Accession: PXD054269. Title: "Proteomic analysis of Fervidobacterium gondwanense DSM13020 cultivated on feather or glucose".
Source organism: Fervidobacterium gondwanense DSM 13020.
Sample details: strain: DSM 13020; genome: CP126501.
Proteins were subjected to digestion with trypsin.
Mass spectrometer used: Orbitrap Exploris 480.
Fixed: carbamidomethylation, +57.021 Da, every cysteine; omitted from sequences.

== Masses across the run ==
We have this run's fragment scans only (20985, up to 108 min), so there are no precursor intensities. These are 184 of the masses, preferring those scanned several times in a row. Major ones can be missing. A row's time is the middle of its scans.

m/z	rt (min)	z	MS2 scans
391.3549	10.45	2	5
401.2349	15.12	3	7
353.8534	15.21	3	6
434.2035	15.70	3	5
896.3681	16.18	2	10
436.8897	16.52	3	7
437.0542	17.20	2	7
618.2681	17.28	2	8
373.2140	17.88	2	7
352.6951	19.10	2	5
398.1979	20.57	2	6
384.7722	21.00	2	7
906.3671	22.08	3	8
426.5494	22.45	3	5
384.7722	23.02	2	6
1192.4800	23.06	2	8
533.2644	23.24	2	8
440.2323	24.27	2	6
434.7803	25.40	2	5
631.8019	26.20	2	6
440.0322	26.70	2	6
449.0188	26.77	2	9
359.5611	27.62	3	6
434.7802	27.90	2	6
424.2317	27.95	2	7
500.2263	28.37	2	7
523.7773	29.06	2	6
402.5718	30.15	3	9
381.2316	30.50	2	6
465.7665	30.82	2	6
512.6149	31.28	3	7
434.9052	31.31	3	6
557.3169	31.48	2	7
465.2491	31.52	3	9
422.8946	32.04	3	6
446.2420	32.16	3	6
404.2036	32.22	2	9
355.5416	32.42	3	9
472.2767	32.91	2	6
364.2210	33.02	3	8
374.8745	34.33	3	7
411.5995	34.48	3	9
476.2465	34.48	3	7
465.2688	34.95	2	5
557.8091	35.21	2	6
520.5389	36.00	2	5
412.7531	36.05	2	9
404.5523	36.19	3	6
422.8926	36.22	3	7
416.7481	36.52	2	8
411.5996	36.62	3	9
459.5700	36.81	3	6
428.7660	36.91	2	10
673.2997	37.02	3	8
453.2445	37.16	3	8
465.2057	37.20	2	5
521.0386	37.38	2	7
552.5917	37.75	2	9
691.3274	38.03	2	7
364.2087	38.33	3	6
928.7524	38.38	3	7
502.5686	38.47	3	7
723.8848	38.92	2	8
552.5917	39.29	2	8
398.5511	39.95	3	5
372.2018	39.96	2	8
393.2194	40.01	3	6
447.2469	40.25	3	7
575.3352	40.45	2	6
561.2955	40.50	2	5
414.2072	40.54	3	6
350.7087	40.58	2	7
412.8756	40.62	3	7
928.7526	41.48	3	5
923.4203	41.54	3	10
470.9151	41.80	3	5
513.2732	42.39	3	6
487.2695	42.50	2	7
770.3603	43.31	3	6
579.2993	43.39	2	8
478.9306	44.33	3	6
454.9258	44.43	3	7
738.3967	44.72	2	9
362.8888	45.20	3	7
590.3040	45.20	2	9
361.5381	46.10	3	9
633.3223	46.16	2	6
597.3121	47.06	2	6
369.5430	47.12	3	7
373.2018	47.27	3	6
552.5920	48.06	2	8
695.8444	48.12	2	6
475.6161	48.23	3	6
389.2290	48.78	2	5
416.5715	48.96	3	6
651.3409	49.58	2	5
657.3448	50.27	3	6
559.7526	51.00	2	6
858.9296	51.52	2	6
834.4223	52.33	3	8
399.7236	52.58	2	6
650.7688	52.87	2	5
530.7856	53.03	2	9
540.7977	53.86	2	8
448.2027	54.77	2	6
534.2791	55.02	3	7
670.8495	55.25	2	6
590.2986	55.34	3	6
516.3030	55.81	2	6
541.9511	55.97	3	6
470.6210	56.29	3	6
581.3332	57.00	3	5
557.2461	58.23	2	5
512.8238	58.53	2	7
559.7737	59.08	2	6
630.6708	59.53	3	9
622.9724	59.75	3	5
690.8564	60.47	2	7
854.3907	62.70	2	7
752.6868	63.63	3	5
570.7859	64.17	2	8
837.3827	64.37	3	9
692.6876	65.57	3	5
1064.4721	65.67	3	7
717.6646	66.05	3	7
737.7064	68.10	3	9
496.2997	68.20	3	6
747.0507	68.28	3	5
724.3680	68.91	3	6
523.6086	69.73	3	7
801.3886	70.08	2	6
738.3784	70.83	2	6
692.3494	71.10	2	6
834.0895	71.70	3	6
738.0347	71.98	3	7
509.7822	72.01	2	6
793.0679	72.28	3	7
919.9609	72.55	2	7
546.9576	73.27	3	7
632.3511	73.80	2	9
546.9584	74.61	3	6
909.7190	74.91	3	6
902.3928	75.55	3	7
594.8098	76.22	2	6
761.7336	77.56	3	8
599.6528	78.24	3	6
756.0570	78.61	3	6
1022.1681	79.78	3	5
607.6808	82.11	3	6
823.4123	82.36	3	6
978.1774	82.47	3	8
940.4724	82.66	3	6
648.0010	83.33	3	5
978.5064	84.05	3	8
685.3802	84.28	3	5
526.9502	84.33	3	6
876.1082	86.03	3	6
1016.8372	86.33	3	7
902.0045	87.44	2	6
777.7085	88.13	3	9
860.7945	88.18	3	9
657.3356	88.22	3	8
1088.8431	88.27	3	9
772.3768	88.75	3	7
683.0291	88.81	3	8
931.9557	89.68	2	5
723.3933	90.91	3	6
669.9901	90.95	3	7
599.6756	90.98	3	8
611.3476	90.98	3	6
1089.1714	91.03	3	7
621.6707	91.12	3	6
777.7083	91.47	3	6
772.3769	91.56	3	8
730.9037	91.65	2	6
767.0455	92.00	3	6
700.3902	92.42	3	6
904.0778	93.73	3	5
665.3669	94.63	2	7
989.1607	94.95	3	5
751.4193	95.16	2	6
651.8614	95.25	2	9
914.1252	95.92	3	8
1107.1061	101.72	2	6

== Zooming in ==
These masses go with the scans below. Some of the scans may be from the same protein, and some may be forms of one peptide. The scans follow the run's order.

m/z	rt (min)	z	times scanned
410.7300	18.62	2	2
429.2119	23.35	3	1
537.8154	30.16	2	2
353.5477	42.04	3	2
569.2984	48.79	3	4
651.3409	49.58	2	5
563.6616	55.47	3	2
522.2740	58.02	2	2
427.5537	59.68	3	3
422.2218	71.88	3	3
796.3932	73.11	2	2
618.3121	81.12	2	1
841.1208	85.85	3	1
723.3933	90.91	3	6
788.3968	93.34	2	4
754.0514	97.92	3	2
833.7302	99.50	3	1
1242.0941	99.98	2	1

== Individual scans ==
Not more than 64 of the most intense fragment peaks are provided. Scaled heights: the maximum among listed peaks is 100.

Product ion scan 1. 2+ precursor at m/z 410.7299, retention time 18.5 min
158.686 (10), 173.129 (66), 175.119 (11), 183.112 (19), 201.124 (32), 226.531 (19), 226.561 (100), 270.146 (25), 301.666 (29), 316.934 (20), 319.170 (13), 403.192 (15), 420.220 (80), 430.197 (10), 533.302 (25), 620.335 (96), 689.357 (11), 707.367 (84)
Ions assigned:
- a2, 173.129
- y1, 175.119
- b2-18, 183.112
- b2, 201.124
- b3-18, 270.146
- y6-18^2+, 301.666
- y3, 319.170
- y4-17, 403.192
- y4, 420.220
- y5, 533.302
- y6, 620.335
- y7-18, 689.357
- y7, 707.367
Top candidate: LSSITSGR
Probability: 99%

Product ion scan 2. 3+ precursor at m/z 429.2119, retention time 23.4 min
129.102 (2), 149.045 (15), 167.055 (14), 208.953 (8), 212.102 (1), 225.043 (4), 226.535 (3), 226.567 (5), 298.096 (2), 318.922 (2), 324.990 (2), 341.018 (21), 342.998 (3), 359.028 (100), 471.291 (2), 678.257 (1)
Ions assigned:
- y1-18, 129.102
- b2, 298.096
- y4, 471.291
Top candidate: CHIDTSTPNLK
Probability: 60%
Also possible: anything else, 40%

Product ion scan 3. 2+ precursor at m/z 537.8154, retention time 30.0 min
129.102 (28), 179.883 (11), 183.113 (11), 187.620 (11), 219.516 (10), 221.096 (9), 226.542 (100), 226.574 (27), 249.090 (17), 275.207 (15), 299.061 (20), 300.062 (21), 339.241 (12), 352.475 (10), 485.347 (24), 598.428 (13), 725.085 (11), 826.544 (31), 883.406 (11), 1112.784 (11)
Ions assigned:
- y1-18, 129.102
- a2, 221.096
- b2, 249.090
- y2, 275.207
- int. PIK, 339.241
- y4, 485.347
- y5, 598.428
- y7, 826.544
Top candidate: M(ox)TVELPIKK
Probability: 99%

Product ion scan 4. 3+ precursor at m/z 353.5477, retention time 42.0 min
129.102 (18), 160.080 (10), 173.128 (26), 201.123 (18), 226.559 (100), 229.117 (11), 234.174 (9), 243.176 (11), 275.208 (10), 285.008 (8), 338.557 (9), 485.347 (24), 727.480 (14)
Ions assigned:
- y1-18, 129.102
- y4^2+, 243.176
- y2, 275.208
- y4, 485.347
- y6, 727.480
Top candidate: MTVELPIKK
Probability: 90%

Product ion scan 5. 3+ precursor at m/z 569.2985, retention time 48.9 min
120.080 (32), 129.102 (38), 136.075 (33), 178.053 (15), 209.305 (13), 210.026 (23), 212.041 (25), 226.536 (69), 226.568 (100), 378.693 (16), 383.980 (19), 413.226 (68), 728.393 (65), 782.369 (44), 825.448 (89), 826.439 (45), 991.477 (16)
Ions assigned:
- immonium F, 120.080
- y1-18, 129.102
- immonium Y, 136.075
- y7^2+, 413.226
- y6, 728.393
- b6, 782.369
- y7, 825.448
Top candidate: FEKYDVVPPNIQEK
Probability: 60%
Also possible: anything else, 40%

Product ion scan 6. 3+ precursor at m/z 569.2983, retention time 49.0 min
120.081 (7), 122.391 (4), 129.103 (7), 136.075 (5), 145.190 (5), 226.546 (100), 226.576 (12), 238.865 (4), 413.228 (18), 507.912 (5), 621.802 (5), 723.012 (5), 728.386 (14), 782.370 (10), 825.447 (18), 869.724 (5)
Ions assigned:
- immonium F, 120.081
- y1-18, 129.103
- immonium Y, 136.075
- y7^2+, 413.228
- y6, 728.386
- b6, 782.370
- y7, 825.447
Top candidate: FEKYDVVPPNIQEK
Probability: 60%
Also possible: anything else, 40%

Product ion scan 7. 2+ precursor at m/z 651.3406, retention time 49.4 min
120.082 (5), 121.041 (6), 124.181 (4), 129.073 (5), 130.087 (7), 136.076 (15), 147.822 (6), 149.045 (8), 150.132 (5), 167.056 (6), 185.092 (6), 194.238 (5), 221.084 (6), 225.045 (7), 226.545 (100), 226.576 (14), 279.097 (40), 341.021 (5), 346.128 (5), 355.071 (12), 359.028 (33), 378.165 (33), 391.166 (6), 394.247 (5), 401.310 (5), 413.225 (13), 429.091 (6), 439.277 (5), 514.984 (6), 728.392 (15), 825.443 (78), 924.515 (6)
Ions assigned:
- y1-17, 130.087
- immonium Y, 136.076
- b2, 279.097
- b3, 378.165
- y7^2+, 413.225
- y6, 728.392
- y7, 825.443
- y8, 924.515
Top candidate: YDVVPPNIQEK
Probability: 90%

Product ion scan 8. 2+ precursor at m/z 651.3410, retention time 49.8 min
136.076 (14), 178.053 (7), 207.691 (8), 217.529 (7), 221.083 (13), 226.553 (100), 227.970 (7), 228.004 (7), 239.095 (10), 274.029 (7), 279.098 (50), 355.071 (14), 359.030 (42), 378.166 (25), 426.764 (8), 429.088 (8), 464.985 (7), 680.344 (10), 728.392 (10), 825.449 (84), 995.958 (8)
The same precursor as scan 7 and at about the same time. Recurring here: that scan's b2, b3, y6 and y7.
Ions assigned:
- immonium Y, 136.076
- b2, 279.098
- b3, 378.166
- y6, 728.392
- y7, 825.449
Top candidate: YDVVPPNIQEK
Probability: 90%

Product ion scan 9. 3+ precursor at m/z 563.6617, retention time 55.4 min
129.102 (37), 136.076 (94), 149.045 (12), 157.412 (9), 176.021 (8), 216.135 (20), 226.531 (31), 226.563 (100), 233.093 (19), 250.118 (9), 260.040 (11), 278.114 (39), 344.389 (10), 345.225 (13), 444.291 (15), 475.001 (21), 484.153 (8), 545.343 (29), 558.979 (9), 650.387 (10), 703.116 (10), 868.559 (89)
Ions assigned:
- immonium Y, 136.076
- int. SK, 216.135
- a2, 250.118
- b2, 278.114
- y3, 345.225
- y4, 444.291
- y5, 545.343
- y8, 868.559
Top candidate: YNINTSKPLITVVAR
Probability: 90%

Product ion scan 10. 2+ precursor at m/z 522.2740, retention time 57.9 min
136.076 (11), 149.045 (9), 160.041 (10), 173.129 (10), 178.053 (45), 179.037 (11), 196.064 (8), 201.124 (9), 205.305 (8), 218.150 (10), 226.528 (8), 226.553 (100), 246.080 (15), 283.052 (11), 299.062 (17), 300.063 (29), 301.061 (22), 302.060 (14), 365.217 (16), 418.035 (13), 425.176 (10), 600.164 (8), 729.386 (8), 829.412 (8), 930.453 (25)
Ions assigned:
- immonium Y, 136.076
- a2, 173.129
- b2, 201.124
- y2, 218.150
- y3, 365.217
- y8, 930.453
Top candidate: LSDYSIFAK
Probability: 75%
Also possible: anything else, 25%

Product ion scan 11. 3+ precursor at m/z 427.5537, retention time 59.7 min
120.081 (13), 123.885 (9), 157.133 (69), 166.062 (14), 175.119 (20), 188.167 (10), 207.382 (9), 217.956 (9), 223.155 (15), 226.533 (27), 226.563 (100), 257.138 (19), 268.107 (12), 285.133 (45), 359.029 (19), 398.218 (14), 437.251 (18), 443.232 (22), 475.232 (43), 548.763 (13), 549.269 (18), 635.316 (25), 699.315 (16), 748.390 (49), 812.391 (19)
Ions assigned:
- immonium F, 120.081
- a2, 157.133
- y1, 175.119
- int. LFH, 398.218
- y3, 437.251
- y7-64^2+, 443.232
- y7^2+, 475.232
- y8^2+, 548.763
- y5-64, 635.316
- y5, 699.315
- y6, 812.391
Top candidate: ALFHIM(ox)DYVR
Probability: 99%

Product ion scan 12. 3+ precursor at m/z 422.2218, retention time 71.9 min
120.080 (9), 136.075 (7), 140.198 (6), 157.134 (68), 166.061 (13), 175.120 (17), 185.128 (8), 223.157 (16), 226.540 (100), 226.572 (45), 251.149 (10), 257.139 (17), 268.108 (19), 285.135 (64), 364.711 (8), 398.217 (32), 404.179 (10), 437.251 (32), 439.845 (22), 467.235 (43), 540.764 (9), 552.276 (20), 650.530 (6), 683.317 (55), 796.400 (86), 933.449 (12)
Relative to scan 11, the neutral mass is about 16.00 Da lighter. Recurring here: that scan's y1 and y3. Shifted by that mass, divided by the ion's charge: that scan's y5 to 683.317, y6 to 796.400, y7^2+ to 467.235, y8^2+ to 540.764.
Ions assigned:
- immonium F, 120.080
- immonium Y, 136.075
- a2, 157.134
- y1, 175.120
- b2, 185.128
- int. HI-28, 223.157
- int. HI, 251.149
- int. FH-28, 257.139
- int. FH, 285.135
- int. LFH, 398.217
- y3, 437.251
- y7^2+, 467.235
- y8^2+, 540.764
- y4, 552.276
- y5, 683.317
- y6, 796.400
- y7, 933.449
Top candidate: ALFHIMDYVR
Probability: 99%

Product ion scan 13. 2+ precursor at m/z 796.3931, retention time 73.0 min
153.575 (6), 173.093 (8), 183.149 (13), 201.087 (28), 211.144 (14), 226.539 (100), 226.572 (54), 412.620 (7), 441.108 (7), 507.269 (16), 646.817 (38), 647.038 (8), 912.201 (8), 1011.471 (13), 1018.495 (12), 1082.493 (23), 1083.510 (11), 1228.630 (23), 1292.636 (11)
Ions assigned:
- a2, 173.093
- b2, 201.087
- y4, 507.269
- y11^2+, 646.817
- y8, 1011.471
- y9-64, 1018.495
- y9, 1082.493
- y11-64, 1228.630
- y11, 1292.636
Top candidate: AEVPLAEM(ox)LDFQGR
Probability: 90%

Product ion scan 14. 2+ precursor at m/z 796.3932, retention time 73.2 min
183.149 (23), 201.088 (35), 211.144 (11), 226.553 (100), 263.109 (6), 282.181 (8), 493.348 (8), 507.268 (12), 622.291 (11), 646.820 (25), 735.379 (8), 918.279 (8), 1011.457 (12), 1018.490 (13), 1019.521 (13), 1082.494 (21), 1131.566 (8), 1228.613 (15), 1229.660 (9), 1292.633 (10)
Same precursor as scan 13 and at about the same time. The peaks in common include scan 13's b2, y4, y8, y9, y11 and y11^2+.
Ions assigned:
- b2, 201.088
- int. PLA, 282.181
- y4, 507.268
- y5, 622.291
- y11^2+, 646.820
- y6, 735.379
- y8, 1011.457
- y9-64, 1018.490
- y9, 1082.494
- y11, 1292.633
Top candidate: AEVPLAEM(ox)LDFQGR
Probability: 99%

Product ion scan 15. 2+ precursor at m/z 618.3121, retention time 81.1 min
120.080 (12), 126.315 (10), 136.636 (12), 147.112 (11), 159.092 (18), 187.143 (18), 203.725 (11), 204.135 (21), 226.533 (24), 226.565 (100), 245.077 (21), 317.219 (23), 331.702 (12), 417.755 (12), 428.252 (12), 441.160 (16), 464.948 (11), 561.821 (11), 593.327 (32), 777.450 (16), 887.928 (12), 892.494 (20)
Ions assigned:
- immonium F, 120.080
- y1, 147.112
- y2, 204.135
- b2, 245.077
- y3, 317.219
- y4-18, 428.252
- b4-18, 441.160
- y5, 593.327
- y7, 777.450
Top candidate: EDVDAIFELGK
Probability: 99%

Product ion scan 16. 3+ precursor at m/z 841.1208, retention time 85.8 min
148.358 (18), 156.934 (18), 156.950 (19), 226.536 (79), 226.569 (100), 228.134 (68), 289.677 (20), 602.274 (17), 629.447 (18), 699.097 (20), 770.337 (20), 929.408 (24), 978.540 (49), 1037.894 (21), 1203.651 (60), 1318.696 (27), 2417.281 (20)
Ions assigned:
- b2, 228.134
- y8, 978.540
- b11, 1203.651
- b12, 1318.696
Top candidate: LNLDADVVIIHDPQPAYVPLYR
Probability: 60%
Also possible: anything else, 40%

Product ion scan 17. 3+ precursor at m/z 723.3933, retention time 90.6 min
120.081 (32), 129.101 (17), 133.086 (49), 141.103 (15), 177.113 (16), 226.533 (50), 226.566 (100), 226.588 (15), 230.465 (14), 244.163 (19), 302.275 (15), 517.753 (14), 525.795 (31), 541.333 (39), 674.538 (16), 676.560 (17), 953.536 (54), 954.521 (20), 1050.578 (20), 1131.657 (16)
Ions assigned:
- immonium F, 120.081
- y1-18, 129.101
- a2, 141.103
- y2, 244.163
- y10^2+, 525.795
- y5, 541.333
- y9, 953.536
- y10, 1050.578
Top candidate: APFDKIAVEFPPSIDPLSPK
Probability: 60%
Also possible: anything else, 40%

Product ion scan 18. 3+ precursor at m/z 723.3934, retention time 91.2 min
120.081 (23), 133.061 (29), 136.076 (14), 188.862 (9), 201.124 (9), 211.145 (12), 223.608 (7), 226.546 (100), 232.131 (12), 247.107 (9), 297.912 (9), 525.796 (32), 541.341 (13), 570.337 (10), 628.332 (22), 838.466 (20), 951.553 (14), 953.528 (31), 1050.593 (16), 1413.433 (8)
Ions assigned:
- immonium F, 120.081
- y10^2+, 525.796
- y5, 541.341
- y8-18, 838.466
- y9, 953.528
- y10, 1050.593
Top candidate: APFDKIAVEFPPSIDPLSPK
Probability: 60%
Also possible: anything else, 40%

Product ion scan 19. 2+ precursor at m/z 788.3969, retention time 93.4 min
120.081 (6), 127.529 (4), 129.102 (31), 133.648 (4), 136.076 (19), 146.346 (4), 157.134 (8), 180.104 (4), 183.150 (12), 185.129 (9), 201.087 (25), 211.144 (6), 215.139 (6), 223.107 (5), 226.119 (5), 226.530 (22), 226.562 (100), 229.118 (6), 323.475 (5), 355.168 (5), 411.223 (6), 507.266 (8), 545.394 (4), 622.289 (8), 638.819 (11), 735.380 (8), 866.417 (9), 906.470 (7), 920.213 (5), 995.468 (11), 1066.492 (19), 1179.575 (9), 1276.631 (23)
Against scan 13, the neutral mass is about 15.99 Da lighter. Recurring here: scan 13's b2 and y4. Shifted by that mass, divided by the ion's charge: that scan's y8 to 995.468, y9 to 1066.492, y11 to 1276.631, y11^2+ to 638.819.
Ions assigned:
- immonium F, 120.081
- b2, 201.087
- int. PLAE, 411.223
- y4, 507.266
- y5, 622.289
- y11^2+, 638.819
- y6, 735.380
- y7, 866.417
- y8, 995.468
- y9, 1066.492
- y10, 1179.575
- y11, 1276.631
Top candidate: AEVPLAEMLDFQGR
Probability: 99%

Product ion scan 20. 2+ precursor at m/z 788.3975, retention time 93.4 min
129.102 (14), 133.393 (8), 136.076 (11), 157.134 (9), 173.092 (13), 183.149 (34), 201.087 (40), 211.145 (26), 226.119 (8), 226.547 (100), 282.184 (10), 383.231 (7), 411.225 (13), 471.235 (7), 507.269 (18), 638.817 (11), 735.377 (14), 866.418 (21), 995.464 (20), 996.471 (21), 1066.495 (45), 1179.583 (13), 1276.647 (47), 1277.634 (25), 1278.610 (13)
The same precursor as scan 19 and at about the same time. Recurring here: scan 19's y4, y6, y7, y8, y9, y10, y11 and y11^2+.
Ions assigned:
- a2, 173.092
- int. PL-28, 183.149
- b2, 201.087
- int. PL, 211.145
- int. PLA, 282.184
- int. PLAE, 411.225
- y4, 507.269
- y11^2+, 638.817
- y6, 735.377
- y7, 866.418
- y8, 995.464
- y8 M+1, 996.471
- y9, 1066.495
- y10, 1179.583
- y11, 1276.647
Top candidate: AEVPLAEMLDFQGR
Probability: 99%

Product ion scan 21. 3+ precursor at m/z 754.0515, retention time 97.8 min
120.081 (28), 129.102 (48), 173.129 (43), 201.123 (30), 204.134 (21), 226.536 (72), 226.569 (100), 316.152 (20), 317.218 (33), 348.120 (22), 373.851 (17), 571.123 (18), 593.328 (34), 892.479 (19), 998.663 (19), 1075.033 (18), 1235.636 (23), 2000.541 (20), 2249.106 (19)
Against scan 15, this peptide measures about 1024.52 Da heavier. Shared peaks include that scan's y2, y3 and y5.
Ions assigned:
- immonium F, 120.081
- y1-18, 129.102
- a2, 173.129
- b2, 201.123
- y2, 204.134
- b3, 316.152
- y3, 317.218
- y5, 593.328
- y8, 892.479
- y11, 1235.636
Top candidate: LSDYSIFAKEDVDAIFELGK
Probability: 90%

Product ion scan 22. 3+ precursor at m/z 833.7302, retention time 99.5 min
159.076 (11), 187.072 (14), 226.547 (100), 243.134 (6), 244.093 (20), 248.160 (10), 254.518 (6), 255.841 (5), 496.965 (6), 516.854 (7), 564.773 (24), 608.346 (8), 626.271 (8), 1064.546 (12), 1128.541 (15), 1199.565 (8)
Ions assigned:
- a2, 159.076
- b2, 187.072
- int. LE, 243.134
- b3, 244.093
- y2, 248.160
- y9^2+, 564.773
- y5, 608.346
- b7-18, 626.271
- y9-64, 1064.546
- y9, 1128.541
- y10, 1199.565
Top candidate: DAGIDATWEVLEAPM(ox)EFFNVTK
Probability: 90%

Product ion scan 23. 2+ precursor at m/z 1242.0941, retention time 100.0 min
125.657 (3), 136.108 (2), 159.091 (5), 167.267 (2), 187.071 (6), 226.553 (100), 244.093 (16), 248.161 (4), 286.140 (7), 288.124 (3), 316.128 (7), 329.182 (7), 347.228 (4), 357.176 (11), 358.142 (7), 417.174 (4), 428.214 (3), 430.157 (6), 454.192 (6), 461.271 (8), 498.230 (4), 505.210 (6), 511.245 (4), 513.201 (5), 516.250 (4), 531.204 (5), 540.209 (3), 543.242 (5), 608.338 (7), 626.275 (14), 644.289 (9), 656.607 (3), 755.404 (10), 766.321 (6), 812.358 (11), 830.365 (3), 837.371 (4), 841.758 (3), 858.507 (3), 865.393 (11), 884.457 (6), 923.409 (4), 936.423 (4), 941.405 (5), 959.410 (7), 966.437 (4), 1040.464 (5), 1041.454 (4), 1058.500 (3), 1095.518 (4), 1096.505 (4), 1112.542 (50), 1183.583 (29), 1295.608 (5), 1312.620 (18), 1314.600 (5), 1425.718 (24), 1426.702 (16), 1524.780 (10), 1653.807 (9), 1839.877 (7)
Relative to scan 22, this peptide measures about 16.00 Da lighter. The peaks in common include that scan's b2, b3, y2 and y5. Shifted by that mass: that scan's y9 to 1112.542, y10 to 1183.583.
Ions assigned:
- immonium W, 159.091
- b2, 187.071
- b3, 244.093
- y2, 248.161
- int. GID, 286.140
- int. WE, 316.128
- a4, 329.182
- y3, 347.228
- b4, 357.176
- int. PME, 358.142
- int. TWE, 417.174
- b5-18, 454.192
- y4, 461.271
- int. PMEF, 505.210
- b6, 543.242
- y5, 608.338
- b7-18, 626.275
- b7, 644.289
- y6, 755.404
- int. PMEFFN, 766.321
- b8-18, 812.358
- b8, 830.365
- y7, 884.457
- b9-18, 941.405
- b9, 959.410
- b10-18, 1040.464
- y9-17, 1095.518
- y9, 1112.542
- y10, 1183.583
- y11-17, 1295.608
- y11, 1312.620
- y12, 1425.718
- y13, 1524.780
- y14, 1653.807
- y15, 1839.877
Top candidate: DAGIDATWEVLEAPMEFFNVTK
Probability: 99%

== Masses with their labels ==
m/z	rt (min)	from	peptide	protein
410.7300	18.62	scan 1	LSSITSGR	Elongation factor G (A0A1M7RV98)
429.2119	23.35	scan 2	CHIDTSTPNLK (uncertain)	Trehalose synthase (ADP-glucose) (A0A1M7RRU2), if the peptide is right
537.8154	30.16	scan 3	M(ox)TVELPIKK	Trehalose synthase (ADP-glucose) (A0A1M7RRU2)
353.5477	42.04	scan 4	MTVELPIKK	Trehalose synthase (ADP-glucose) (A0A1M7RRU2)
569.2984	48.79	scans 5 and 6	FEKYDVVPPNIQEK (uncertain)	Elongation factor G (A0A1M7RV98), if the peptide is right
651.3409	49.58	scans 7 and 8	YDVVPPNIQEK	Elongation factor G (A0A1M7RV98)
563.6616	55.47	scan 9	YNINTSKPLITVVAR	Trehalose synthase (ADP-glucose) (A0A1M7RRU2)
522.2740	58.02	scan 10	LSDYSIFAK (uncertain)	Trehalose synthase (ADP-glucose) (A0A1M7RRU2), if the peptide is right
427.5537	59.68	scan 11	ALFHIM(ox)DYVR	Trehalose synthase (ADP-glucose) (A0A1M7RRU2)
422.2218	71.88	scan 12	ALFHIMDYVR	Trehalose synthase (ADP-glucose) (A0A1M7RRU2)
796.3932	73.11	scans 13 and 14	AEVPLAEM(ox)LDFQGR	Elongation factor G (A0A1M7RV98)
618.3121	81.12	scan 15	EDVDAIFELGK	Trehalose synthase (ADP-glucose) (A0A1M7RRU2)
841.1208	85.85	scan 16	LNLDADVVIIHDPQPAYVPLYR (uncertain)	Trehalose synthase (ADP-glucose) (A0A1M7RRU2), if the peptide is right
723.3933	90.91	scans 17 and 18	APFDKIAVEFPPSIDPLSPK (uncertain)	Trehalose synthase (ADP-glucose) (A0A1M7RRU2), if the peptide is right
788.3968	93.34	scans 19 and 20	AEVPLAEMLDFQGR	Elongation factor G (A0A1M7RV98)
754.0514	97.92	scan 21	LSDYSIFAKEDVDAIFELGK	Trehalose synthase (ADP-glucose) (A0A1M7RRU2)
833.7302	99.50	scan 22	DAGIDATWEVLEAPM(ox)EFFNVTK	Trehalose synthase (ADP-glucose) (A0A1M7RRU2)
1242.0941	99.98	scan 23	DAGIDATWEVLEAPMEFFNVTK	Trehalose synthase (ADP-glucose) (A0A1M7RRU2)

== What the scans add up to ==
- Scans 1, 7, 8, 13, 14, 19 and 20: 3 peptides of Elongation factor G (SAMN02745226_00200, A0A1M7RV98). These scans cover residues 629-650 and 660-670 of its 685 residues. Scans 5 and 6 may belong here too.
- Scans 3, 4, 9, 11, 12, 15, 21, 22 and 23: 6 peptides of Trehalose synthase (ADP-glucose) (SAMN02745226_00050, A0A1M7RRU2). These scans cover residues 1-29, 61-82, 171-180 and 216-230 of its 406 residues. Scans 2, 10, 16, 17 and 18 may belong here too.